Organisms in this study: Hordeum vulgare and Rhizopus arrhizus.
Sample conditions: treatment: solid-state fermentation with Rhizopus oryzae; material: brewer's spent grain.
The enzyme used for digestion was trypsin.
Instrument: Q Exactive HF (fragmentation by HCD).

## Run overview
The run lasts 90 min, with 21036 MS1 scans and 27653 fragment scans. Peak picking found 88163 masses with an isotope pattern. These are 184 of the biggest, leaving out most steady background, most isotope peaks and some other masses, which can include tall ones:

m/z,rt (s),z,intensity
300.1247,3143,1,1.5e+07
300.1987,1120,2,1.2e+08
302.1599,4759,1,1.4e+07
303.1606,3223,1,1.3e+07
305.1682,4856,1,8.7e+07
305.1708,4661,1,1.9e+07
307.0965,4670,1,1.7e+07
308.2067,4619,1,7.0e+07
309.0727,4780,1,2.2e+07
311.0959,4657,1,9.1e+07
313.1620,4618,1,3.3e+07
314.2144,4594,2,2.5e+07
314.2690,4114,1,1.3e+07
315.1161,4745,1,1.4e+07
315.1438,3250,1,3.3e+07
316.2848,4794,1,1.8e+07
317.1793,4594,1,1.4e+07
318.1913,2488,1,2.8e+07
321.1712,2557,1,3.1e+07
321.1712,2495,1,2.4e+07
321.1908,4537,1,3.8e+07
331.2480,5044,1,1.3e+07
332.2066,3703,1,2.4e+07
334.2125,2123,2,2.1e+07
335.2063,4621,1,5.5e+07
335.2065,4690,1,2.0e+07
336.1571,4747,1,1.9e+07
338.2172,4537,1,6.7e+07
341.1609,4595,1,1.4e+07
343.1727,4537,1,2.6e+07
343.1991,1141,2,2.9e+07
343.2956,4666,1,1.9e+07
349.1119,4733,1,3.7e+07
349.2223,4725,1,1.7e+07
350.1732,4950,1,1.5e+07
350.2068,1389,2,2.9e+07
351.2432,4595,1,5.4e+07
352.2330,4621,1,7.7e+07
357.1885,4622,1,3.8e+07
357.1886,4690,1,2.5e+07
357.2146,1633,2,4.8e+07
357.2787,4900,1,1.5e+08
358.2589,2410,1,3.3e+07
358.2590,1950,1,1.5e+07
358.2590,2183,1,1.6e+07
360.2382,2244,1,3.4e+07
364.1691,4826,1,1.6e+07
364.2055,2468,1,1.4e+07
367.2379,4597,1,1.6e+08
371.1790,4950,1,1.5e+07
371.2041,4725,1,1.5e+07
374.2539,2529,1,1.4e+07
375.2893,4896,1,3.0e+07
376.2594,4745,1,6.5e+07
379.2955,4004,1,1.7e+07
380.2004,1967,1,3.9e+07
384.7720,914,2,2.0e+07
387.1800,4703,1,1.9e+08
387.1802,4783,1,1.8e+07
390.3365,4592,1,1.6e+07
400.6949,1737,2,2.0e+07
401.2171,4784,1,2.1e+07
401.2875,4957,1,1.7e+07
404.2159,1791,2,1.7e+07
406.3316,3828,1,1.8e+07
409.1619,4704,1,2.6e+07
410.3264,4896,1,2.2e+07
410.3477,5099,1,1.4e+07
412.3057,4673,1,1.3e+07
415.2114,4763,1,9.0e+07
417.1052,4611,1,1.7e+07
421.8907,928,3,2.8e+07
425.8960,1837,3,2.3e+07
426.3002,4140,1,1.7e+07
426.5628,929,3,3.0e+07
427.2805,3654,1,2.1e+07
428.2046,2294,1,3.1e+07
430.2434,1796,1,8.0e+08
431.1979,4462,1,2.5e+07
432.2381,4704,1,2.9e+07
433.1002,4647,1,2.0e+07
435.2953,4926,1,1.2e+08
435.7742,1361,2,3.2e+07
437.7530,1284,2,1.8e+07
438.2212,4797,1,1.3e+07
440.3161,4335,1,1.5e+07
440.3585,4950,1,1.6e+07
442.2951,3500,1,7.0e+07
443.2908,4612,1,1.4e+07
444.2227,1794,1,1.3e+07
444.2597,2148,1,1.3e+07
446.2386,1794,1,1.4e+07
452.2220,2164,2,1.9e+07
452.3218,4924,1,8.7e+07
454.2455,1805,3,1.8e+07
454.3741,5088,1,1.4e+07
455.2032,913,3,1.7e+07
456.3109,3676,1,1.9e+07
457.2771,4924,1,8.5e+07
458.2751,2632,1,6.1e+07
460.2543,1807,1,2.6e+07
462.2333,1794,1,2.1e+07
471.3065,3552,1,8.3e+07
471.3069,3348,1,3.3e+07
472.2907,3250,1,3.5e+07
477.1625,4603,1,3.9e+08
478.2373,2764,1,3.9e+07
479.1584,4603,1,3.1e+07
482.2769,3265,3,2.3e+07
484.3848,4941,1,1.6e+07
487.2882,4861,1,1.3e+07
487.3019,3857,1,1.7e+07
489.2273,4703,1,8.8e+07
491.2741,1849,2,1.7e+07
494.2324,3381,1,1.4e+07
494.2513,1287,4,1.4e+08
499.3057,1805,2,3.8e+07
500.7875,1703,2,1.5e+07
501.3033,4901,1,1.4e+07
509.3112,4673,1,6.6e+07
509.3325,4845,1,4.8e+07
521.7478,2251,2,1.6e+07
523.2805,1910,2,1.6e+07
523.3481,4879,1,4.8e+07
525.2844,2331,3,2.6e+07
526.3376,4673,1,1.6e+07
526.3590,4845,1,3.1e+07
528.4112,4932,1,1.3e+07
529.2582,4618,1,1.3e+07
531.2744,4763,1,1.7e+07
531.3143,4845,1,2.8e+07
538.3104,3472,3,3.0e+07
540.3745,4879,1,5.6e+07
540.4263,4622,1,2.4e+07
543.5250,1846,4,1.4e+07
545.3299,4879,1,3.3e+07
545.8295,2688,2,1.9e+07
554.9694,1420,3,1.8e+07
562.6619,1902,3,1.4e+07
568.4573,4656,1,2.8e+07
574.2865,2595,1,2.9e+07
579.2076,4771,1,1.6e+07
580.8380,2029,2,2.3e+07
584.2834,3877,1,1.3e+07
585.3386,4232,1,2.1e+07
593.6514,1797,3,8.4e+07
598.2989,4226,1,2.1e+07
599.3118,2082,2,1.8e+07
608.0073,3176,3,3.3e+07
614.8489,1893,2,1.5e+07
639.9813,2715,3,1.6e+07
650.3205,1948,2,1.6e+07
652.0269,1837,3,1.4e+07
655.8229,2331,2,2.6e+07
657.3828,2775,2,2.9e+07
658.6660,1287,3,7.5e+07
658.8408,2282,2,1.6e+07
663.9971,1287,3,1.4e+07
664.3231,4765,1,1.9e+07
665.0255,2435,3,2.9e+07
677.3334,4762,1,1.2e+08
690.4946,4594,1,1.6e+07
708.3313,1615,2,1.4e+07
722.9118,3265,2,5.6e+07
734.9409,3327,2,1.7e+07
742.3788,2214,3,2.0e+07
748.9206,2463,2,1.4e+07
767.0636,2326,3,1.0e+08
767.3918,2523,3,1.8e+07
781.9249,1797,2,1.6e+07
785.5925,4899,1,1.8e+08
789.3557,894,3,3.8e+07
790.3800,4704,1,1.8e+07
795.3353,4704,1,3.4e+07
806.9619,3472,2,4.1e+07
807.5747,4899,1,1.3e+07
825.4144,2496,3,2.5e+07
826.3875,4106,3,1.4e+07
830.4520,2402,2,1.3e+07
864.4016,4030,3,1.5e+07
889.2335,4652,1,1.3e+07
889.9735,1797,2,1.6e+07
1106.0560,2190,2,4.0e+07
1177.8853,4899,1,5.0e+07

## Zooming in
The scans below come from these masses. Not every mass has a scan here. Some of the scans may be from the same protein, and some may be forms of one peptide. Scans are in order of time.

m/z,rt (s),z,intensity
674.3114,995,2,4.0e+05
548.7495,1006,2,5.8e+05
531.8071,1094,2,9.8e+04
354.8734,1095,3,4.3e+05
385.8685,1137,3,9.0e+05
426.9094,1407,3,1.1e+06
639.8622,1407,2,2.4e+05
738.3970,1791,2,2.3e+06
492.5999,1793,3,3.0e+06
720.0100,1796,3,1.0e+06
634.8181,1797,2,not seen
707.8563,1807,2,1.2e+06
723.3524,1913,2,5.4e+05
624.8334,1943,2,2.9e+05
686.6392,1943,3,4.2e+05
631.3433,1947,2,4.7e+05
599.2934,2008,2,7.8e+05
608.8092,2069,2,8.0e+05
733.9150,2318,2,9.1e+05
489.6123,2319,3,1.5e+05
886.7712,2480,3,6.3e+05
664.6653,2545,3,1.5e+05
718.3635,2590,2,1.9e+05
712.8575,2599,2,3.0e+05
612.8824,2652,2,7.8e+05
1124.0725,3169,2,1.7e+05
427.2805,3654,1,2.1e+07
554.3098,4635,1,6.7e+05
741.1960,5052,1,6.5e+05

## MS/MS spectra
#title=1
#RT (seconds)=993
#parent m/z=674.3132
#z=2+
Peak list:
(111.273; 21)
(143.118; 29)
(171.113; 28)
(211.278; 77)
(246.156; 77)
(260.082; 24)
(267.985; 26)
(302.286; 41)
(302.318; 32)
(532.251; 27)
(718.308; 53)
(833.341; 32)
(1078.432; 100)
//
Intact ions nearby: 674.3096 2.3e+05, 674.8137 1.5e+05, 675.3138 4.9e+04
Fragment annotation:
y2 +AR: 246.156
y5 +NGD: 532.251
y7 +AD: 718.308
y8 +D: 833.341
y11 +GST: 1078.432
internal-GL-CO: 143.118
internal-GL: 171.113
Best candidate: VGLGSTDADNGDAR
Est. probability: 90%
Also possible: none

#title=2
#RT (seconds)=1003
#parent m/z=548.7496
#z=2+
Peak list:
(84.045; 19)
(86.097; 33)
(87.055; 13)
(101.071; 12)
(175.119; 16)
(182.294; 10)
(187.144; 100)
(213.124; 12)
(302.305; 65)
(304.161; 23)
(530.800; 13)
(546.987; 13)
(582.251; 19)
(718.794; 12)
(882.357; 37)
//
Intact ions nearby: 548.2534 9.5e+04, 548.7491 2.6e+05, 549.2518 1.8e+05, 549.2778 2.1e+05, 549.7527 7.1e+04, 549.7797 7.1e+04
Fragment annotation:
y1 +R: 175.119
y2 +E: 304.161
y4 +YD: 582.251
y7 +GQD: 882.357
a2: 187.144
immonium E-H2O: 84.045
immonium L/I: 86.097
immonium Q: 101.071
Best candidate: TLGQDYDER
Est. probability: 99%
Also possible: none

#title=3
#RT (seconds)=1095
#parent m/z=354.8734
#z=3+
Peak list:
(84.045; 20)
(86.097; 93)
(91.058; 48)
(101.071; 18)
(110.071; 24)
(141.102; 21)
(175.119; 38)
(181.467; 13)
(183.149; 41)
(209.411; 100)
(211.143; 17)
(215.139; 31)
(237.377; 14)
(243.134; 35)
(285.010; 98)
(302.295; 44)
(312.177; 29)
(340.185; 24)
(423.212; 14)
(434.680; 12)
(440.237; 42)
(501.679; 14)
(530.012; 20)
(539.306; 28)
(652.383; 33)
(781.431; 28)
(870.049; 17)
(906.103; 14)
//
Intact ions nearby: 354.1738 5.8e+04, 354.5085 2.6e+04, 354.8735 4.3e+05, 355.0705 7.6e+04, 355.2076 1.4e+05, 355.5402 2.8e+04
Fragment annotation:
y1 +R: 175.119
y2 +H: 312.177
y3 +Q: 440.237
y4 +V: 539.306
y5 +L: 652.383
y6 +E: 781.431
y3-NH3: 423.212
a2: 141.102
internal-PLE: 340.185
immonium E-H2O: 84.045
immonium L/I: 86.097
immonium Q: 101.071
immonium H: 110.071
Best candidate: APLELVQHR
Est. probability: 98%
Also possible: none

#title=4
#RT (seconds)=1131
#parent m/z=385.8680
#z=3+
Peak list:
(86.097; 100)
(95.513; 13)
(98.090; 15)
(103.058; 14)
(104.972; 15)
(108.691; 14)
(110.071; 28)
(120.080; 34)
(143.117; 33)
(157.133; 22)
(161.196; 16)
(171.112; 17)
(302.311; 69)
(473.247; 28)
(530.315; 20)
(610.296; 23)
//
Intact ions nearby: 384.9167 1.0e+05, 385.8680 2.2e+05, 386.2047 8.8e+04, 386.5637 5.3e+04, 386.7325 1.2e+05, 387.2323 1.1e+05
Fragment annotation:
y4: 473.247
y5 +H: 610.296
b2 +VA: 171.112
a2: 143.117
immonium L/I: 86.097
immonium H: 110.071
immonium F: 120.080
Best candidate: VALFDHSPNR
Est. probability: 60%
Also possible: none

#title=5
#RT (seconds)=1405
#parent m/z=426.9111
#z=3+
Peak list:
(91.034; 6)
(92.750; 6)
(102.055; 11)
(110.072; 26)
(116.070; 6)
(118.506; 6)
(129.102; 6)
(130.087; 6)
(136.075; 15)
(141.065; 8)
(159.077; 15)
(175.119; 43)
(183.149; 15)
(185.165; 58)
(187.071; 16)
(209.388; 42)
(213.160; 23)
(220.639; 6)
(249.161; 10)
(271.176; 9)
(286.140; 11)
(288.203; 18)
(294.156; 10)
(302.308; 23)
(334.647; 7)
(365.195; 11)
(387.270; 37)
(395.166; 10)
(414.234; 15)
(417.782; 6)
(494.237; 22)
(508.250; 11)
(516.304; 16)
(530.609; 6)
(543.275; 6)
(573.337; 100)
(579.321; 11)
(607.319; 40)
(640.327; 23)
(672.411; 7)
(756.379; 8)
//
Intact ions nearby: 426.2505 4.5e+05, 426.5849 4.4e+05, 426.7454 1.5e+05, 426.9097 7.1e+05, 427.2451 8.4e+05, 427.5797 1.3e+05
Fragment annotation:
y1 +R: 175.119
y2 +I: 288.203
y3 +V: 387.270
y5 +GE: 573.337
y6 +V: 672.411
b3 +VGH: 294.156
b4 +A: 365.195
b5 +E: 494.237
b6 +L: 607.319
y2-NH3: 271.176
a2: 129.102
internal-GE-CO: 159.077
internal-LV-CO: 185.165
internal-GE: 187.071
internal-LV: 213.160
internal-VGE: 286.140
internal-GHAE: 395.166
immonium E: 102.055
immonium H: 110.072
Best candidate: VGHAELVGEVIR
Est. probability: 99%
Also possible: none

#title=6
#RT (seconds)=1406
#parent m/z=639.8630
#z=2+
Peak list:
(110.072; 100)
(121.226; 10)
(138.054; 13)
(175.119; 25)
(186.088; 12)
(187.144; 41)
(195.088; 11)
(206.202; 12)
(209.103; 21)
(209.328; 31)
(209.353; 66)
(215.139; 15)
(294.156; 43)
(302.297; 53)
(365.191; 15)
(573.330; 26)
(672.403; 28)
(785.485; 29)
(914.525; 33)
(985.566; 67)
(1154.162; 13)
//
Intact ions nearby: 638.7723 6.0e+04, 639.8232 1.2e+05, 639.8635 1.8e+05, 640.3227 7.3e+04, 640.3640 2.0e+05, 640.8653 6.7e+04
The same neutral mass as scan 5, at another charge and at about the same time. Shared peaks include that scan's b3, b4, y1, y5 and y6.
Fragment annotation:
y1 +R: 175.119
y5: 573.330
y6 +V: 672.403
y7 +L: 785.485
y8 +E: 914.525
y9 +A: 985.566
b3 +VGH: 294.156
b4 +A: 365.191
internal-GH: 195.088
internal-HA: 209.103
immonium H: 110.072
Best candidate: VGHAELVGEVIR
Est. probability: 99%
Also possible: none

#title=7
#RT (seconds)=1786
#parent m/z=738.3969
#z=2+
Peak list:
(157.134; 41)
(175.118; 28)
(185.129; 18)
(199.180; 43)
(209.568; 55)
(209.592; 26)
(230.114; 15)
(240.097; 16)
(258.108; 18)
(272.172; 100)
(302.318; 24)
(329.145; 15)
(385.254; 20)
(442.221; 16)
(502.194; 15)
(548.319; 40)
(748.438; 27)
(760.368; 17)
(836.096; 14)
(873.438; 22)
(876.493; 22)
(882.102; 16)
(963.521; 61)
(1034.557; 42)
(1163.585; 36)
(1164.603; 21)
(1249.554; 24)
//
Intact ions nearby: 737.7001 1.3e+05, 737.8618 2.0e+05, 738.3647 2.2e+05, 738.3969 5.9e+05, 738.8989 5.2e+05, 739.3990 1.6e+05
Fragment annotation:
y1 +R: 175.118
y2 +P: 272.172
y3 +I: 385.254
y4 +Y: 548.319
y6 +SI: 748.438
y7 +Q: 876.493
y8 +S: 963.521
y9 +A: 1034.557
y10 +E: 1163.585
b2 +AI: 185.129
b4 +QE: 442.221
a2: 157.134
internal-QE-CO: 230.114
internal-QE-H2O: 240.097
internal-QE: 258.108
internal-QEA: 329.145
Best candidate: AIQEASQSIYIPR
Est. probability: 99%
Also possible: none

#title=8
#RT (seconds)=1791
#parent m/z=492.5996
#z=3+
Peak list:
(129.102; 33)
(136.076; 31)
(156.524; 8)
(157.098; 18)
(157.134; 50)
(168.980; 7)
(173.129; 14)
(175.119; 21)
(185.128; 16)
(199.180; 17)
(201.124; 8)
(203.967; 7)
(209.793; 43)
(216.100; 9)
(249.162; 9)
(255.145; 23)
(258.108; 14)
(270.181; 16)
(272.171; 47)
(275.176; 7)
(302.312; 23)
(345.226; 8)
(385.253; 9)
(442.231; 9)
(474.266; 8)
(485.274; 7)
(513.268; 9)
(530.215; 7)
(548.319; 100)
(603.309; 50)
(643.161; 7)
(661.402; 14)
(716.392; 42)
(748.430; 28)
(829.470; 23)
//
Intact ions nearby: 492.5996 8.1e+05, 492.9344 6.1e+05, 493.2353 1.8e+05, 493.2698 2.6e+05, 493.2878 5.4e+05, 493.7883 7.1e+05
Same neutral mass as scan 7, at another charge and at about the same time. Shared peaks include that scan's b2, b4, y1, y2, y3, y4 and y6.
Fragment annotation:
y1 +R: 175.119
y2 +P: 272.171
y3 +I: 385.253
y4 +Y: 548.319
y5 +I: 661.402
y6 +S: 748.430
b2 +AI: 185.128
b4 +QE: 442.231
b5 +A: 513.268
y2-NH3: 255.145
a2: 157.134
a5: 485.274
internal-SI-CO: 173.129
internal-SI: 201.124
internal-SQ: 216.100
internal-QE: 258.108
immonium Y: 136.076
Best candidate: AIQEASQSIYIPR
Est. probability: 99%
Also possible: none

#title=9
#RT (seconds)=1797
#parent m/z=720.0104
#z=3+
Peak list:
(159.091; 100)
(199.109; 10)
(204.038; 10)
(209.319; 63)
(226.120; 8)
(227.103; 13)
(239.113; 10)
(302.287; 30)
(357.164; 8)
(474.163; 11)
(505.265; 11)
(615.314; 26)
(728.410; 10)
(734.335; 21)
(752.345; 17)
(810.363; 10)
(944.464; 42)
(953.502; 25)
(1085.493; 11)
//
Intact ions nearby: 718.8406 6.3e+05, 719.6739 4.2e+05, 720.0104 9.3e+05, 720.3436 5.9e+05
Fragment annotation:
y5: 505.265
y7 +ND: 734.335
y9 +PL: 944.464
b7: 752.345
b9 +WF: 1085.493
internal-QP: 226.120
internal-TH: 239.113
immonium W: 159.091
Best candidate: GATHFTHWFQPLNDGTAEK via the M+1 peak
Est. probability: 90%
Also possible: none

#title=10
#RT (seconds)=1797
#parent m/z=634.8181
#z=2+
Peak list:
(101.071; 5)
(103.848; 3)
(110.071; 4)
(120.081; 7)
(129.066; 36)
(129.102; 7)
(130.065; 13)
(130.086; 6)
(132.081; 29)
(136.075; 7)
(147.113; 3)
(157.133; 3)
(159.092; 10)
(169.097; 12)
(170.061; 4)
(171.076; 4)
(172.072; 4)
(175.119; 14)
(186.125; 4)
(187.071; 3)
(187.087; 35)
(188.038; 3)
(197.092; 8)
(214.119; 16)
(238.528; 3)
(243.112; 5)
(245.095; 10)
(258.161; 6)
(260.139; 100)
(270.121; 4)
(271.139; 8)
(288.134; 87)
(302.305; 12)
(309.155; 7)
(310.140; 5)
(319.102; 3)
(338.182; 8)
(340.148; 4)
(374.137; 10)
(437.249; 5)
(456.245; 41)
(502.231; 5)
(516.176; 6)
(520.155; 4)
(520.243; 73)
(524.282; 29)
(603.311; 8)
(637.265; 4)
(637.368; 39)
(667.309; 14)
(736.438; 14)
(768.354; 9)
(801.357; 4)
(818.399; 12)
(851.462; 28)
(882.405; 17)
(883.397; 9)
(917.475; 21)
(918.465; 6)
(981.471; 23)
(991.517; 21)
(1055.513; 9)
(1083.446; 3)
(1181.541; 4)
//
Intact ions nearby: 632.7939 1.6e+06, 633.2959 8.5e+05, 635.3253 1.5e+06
Fragment annotation:
y1 +R: 175.119
y2 +Y: 338.182
y3 +V: 437.249
y4 +S: 524.282
y5 +L: 637.368
y6 +V: 736.438
y7 +D: 851.462
y9 +GM[Oxidation]: 1055.513
b2 +VN: 214.119
b3 +G: 271.139
y8-NH3: 981.471
y9-CH4SO: 991.517
b2-NH3: 197.092
b5-NH3: 516.176
a2: 186.125
immonium Y: 136.075
Best candidate: VNGM[Oxidation]DVLSVYR
Est. probability: 99%
Also possible: none

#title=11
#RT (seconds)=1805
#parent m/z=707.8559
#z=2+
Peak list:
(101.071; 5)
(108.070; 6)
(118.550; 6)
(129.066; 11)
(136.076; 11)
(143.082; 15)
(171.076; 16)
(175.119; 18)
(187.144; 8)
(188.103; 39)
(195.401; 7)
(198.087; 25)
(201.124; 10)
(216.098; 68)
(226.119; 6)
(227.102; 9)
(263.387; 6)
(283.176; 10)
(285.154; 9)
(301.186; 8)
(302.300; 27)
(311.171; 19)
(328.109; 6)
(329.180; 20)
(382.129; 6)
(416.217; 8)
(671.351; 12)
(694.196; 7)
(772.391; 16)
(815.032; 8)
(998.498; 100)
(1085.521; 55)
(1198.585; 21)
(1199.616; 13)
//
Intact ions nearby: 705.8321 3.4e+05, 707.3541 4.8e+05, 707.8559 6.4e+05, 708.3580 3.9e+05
Fragment annotation:
y1 +R: 175.119
y5: 671.351
y6 +T: 772.391
y8 +PE: 998.498
y9 +S: 1085.521
b2 +NT: 216.098
b3 +L: 329.180
b4 +S: 416.217
b2-H2O: 198.087
b3-H2O: 311.171
a2: 188.103
a3: 301.186
internal-LS: 201.124
internal-PE: 227.102
immonium Y: 136.076
Best candidate: NTLSPETGYLYR via the M+1 peak
Est. probability: 99%
Also possible: none

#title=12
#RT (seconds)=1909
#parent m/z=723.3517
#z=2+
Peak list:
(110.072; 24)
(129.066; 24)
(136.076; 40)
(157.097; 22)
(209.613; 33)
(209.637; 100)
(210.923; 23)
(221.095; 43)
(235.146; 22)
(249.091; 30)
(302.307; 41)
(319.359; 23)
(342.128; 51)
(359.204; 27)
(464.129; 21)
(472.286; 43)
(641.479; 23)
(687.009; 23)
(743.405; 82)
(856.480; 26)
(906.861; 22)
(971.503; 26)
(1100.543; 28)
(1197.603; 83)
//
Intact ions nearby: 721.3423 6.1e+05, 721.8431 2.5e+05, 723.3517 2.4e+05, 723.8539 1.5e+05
Fragment annotation:
y3 +SPR: 359.204
y4 +I: 472.286
y7 +GVD: 743.405
y8 +L: 856.480
y9 +D: 971.503
y10 +E: 1100.543
y11 +P: 1197.603
b2 +M[Oxidation]T: 249.091
a2: 221.095
internal-GV: 157.097
internal-PED: 342.128
Best candidate: M[Oxidation]TPEDLGVDISPR
Est. probability: 99%
Also possible: none

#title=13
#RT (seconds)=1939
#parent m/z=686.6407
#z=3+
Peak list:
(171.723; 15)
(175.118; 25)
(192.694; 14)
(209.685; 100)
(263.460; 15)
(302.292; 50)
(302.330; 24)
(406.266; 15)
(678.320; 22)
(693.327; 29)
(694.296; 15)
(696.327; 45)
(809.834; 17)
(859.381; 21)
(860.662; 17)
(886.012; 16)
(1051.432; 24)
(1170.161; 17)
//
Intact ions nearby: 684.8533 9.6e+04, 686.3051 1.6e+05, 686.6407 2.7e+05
Fragment annotation:
y1 +R: 175.118
y5: 693.327
y8 +DDQ: 1051.432
b7: 696.327
b8 +Y: 859.381
b7-H2O: 678.320
Best candidate: SHAGLTEYFDDQNEQFR via the M+1 peak
Est. probability: 90%
Also possible: none

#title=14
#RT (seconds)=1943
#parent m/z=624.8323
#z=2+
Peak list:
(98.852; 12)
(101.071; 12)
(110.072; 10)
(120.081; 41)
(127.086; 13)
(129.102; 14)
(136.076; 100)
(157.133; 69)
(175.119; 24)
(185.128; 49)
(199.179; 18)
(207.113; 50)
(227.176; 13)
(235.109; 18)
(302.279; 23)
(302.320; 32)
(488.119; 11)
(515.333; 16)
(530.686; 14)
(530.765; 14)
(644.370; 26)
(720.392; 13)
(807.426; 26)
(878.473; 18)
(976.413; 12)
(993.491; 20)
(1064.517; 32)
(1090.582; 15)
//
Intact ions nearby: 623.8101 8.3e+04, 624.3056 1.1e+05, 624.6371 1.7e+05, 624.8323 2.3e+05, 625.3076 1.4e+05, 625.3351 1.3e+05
Fragment annotation:
y1 +R: 175.119
y5: 515.333
y6 +E: 644.370
y7 +Y: 807.426
y8 +A: 878.473
y9 +D: 993.491
y10 +A: 1064.517
b2 +AL: 185.128
a2: 157.133
internal-AY-CO: 207.113
internal-AY: 235.109
immonium Y: 136.076
Best candidate: ALADAYEAGLVR
Est. probability: 99%
Also possible: none

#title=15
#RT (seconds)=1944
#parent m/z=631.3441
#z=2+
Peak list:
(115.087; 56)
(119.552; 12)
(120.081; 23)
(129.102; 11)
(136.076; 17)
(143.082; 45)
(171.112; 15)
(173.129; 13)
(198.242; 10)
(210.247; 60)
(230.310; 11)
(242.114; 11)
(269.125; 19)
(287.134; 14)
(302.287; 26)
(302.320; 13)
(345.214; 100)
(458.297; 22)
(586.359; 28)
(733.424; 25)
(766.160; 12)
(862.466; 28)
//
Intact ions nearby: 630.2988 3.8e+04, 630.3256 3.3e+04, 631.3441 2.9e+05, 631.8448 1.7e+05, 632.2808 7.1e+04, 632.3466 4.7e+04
Fragment annotation:
y3 +PTK: 345.214
y4 +L: 458.297
y6 +GA: 586.359
y7 +F: 733.424
y8 +E: 862.466
b2 +AA: 143.082
b4 +GS: 287.134
y1-H2O: 129.102
b4-H2O: 269.125
a2: 115.087
immonium F: 120.081
Best candidate: AAGSIEFGALPTK
Est. probability: 99%
Also possible: none

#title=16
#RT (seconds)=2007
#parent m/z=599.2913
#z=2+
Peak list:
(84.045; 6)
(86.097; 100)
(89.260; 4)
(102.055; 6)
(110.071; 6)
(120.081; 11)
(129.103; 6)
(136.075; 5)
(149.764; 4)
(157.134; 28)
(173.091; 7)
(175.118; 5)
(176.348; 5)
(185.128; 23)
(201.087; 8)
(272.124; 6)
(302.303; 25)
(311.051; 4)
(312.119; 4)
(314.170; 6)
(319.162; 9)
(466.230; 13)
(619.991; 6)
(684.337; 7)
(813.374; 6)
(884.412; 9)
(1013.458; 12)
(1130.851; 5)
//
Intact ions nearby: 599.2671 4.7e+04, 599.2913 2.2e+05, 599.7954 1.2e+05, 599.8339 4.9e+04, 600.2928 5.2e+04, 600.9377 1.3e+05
Fragment annotation:
y3 +GDK: 319.162
y4 +F: 466.230
y6 +AF: 684.337
y7 +E: 813.374
y8 +A: 884.412
y9 +E: 1013.458
b2 +IA: 185.128
b3 +E: 314.170
y1-H2O: 129.103
a2: 157.134
internal-AE-CO: 173.091
internal-AE: 201.087
internal-AEA: 272.124
immonium E-H2O: 84.045
immonium L/I: 86.097
immonium E: 102.055
immonium F: 120.081
Best candidate: IAEAEAFFGDK
Est. probability: 99%
Also possible: none

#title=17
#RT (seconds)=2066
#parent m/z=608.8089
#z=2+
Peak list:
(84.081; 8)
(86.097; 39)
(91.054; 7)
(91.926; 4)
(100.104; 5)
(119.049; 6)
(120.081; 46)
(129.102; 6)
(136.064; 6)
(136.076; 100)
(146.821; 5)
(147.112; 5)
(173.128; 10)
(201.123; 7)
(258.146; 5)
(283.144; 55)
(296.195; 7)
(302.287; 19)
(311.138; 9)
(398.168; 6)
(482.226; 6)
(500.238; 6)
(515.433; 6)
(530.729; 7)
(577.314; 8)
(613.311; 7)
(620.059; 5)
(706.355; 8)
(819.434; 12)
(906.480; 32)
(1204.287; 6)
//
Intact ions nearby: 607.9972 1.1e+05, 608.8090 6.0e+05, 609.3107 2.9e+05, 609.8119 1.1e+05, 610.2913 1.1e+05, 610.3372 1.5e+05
Fragment annotation:
y1 +K: 147.112
y5: 577.314
y6 +E: 706.355
y7 +L: 819.434
y8 +S: 906.480
b2 +YF: 311.138
b3 +S: 398.168
y1-H2O: 129.102
y2-H2O: 258.146
a2: 283.144
internal-SL-CO: 173.128
internal-SL: 201.123
immonium K-NH3: 84.081
immonium L/I: 86.097
immonium F: 120.081
immonium Y: 136.076
Best candidate: YFSLESTIEK
Est. probability: 99%
Also possible: none

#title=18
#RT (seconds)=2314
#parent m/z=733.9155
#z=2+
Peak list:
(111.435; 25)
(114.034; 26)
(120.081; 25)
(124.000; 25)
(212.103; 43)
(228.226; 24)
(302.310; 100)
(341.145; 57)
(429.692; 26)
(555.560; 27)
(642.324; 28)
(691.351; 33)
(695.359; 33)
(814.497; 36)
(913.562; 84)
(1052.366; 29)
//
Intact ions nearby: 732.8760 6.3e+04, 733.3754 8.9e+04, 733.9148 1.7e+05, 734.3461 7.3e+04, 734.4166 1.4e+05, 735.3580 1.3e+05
Fragment annotation:
y7: 814.497
y8 +V: 913.562
b2 +NP: 212.103
b3 +E: 341.145
Best candidate: NPENVVLLEQAIK
Est. probability: 90%
Also possible: none

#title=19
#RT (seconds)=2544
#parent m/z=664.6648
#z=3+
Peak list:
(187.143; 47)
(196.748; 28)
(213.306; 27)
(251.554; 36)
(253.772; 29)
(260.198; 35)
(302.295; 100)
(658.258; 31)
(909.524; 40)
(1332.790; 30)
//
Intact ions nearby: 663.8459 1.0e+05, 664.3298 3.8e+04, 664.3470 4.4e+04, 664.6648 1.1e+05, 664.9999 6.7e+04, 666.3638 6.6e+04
Fragment annotation: none
Best candidate: unknown

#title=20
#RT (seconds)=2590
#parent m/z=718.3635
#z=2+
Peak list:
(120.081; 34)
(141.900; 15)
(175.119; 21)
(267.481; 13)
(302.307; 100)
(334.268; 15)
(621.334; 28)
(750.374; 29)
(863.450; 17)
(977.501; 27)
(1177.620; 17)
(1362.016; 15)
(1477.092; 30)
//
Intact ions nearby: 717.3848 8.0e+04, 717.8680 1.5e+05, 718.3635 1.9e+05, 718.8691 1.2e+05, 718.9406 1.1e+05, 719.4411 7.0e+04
Fragment annotation:
y1 +R: 175.119
y5: 621.334
y6 +E: 750.374
y7 +I: 863.450
y8 +N: 977.501
y10 +SL: 1177.620
immonium F: 120.081
Best candidate: QESLNIEAVFER via the M+1 peak
Est. probability: 90%
Also possible: none

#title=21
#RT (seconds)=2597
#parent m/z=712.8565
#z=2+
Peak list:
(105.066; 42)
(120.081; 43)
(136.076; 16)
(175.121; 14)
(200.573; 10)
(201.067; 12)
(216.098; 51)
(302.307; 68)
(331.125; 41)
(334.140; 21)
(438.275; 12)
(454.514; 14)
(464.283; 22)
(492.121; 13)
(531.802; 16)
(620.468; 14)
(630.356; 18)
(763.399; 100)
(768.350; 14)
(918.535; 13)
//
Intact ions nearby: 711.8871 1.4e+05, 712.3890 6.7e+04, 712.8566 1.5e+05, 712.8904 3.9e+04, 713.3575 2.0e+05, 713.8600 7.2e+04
Fragment annotation:
y4: 464.283
y7 +PSD: 763.399
b2 +SQ: 216.098
b3 +D: 331.125
internal-DFA: 334.140
immonium F: 120.081
Best candidate: SQDFAIPSDGLFK
Est. probability: 90%
Also possible: none

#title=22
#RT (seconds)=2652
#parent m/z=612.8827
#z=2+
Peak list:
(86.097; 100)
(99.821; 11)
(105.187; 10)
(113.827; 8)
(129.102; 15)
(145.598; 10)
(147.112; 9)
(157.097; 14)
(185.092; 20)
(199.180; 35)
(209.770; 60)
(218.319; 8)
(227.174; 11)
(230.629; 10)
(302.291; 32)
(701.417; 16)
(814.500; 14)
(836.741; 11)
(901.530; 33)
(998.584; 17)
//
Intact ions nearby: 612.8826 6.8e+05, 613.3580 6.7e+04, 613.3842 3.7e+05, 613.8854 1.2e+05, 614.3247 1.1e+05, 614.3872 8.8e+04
Fragment annotation:
y1 +K: 147.112
y6: 701.417
y7 +I: 814.500
y8 +S: 901.530
y9 +P: 998.584
b2 +IL: 227.174
y1-H2O: 129.102
a2: 199.180
internal-PS-CO: 157.097
internal-PS: 185.092
immonium L/I: 86.097
Best candidate: ILPSIVNEVLK
Est. probability: 98%
Also possible: none

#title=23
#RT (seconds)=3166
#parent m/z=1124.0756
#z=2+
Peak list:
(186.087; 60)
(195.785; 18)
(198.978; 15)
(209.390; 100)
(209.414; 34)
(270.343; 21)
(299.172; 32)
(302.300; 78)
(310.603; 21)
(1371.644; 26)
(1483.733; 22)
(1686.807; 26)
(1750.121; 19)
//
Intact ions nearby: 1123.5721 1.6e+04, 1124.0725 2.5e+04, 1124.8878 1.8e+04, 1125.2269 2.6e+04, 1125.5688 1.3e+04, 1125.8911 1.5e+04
Fragment annotation:
y12: 1483.733
b2 +AN: 186.087
b3 +L: 299.172
Best candidate: ANLVYTTLGTEQEYFLIDR via the M+1 peak
Est. probability: 60%
Also possible: none

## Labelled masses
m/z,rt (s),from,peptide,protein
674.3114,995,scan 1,VGLGSTDADNGDAR,Amidohydrolase-related domain-containing protein (A0A9P6YH61)
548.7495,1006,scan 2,TLGQDYDER,Prohibitin (A0A9P7BVN4)
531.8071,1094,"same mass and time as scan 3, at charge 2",APLELVQHR,Tyrosine--tRNA ligase (A0A9P6XAJ5)
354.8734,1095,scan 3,APLELVQHR,Tyrosine--tRNA ligase (A0A9P6XAJ5)
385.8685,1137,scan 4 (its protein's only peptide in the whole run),VALFDHSPNR (uncertain),"Vacuolar ATP synthase subunit E (A0A9P6YGD4), if the peptide is right (rests on one peptide)"
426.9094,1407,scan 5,VGHAELVGEVIR,V-type proton ATPase catalytic subunit A (A0A9P6X7Z6)
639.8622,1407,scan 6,VGHAELVGEVIR,V-type proton ATPase catalytic subunit A (A0A9P6X7Z6)
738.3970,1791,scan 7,AIQEASQSIYIPR,V-type proton ATPase catalytic subunit A (A0A9P6X7Z6)
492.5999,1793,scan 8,AIQEASQSIYIPR,V-type proton ATPase catalytic subunit A (A0A9P6X7Z6)
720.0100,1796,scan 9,GATHFTHWFQPLNDGTAEK via the M+1 peak,Glutamine synthetase (A0A9P6X4A5)
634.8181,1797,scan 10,VNGM[Oxidation]DVLSVYR,Pyruvate dehydrogenase E1 component subunit alpha (A0A9P6Y4L0)
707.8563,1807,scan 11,NTLSPETGYLYR via the M+1 peak,EXS domain-containing protein (A0A9P6Y908)
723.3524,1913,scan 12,M[Oxidation]TPEDLGVDISPR,Probable electron transfer flavoprotein subunit beta (A0A9P7BUX0)
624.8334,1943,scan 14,ALADAYEAGLVR,NADP-dependent oxidoreductase domain-containing protein (A0A9P6Y1F5)
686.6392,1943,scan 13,SHAGLTEYFDDQNEQFR via the M+1 peak,Cupin type-1 domain-containing protein (A0A8I6WH70)
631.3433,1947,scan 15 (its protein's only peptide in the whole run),AAGSIEFGALPTK,Uncharacterized protein (A0A9P6Y1Y3) (rests on one peptide)
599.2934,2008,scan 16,IAEAEAFFGDK,Aminopeptidase (A0A9P7CCH3)
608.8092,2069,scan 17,YFSLESTIEK,EXS domain-containing protein (A0A9P6Y908)
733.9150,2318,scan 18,NPENVVLLEQAIK,EXS domain-containing protein (A0A9P6Y908)
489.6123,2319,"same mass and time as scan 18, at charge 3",NPENVVLLEQAIK,EXS domain-containing protein (A0A9P6Y908)
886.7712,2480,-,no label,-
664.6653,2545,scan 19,no label,-
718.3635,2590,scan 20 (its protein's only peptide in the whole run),QESLNIEAVFER via the M+1 peak,Vacuolar ATP synthase subunit E (A0A9P6YGD4) (rests on one peptide)
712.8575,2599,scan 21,SQDFAIPSDGLFK,a variant or close relative of Aminopeptidase (A0A9P7CCH3)
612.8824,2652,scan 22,ILPSIVNEVLK,Prohibitin (A0A9P7BVN4)
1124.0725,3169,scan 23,ANLVYTTLGTEQEYFLIDR via the M+1 peak (uncertain),"Glutamine synthetase (A0A9P6X4A5), if the peptide is right"
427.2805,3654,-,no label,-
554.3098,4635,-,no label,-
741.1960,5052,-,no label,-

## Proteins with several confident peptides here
- Scans 2 and 22: 2 peptides of Prohibitin (G6F64_002150, A0A9P7BVN4). These scans cover residues 127-146 of its 296 residues.
- Scans 5, 6, 7 and 8: 2 peptides of V-type proton ATPase catalytic subunit A (G6F64_006839, A0A9P6X7Z6). These scans cover residues 51-62 and 114-126 of its 619 residues.
- Scans 11, 17 and 18: 3 peptides of EXS domain-containing protein (G6F51_007306, A0A9P6Y908). These scans cover residues 233-245, 343-352 and 619-630 of its 1039 residues.
- Scans 16 and 21: 2 peptides of Aminopeptidase (G6F51_004440, A0A9P7CCH3) or of its close relatives.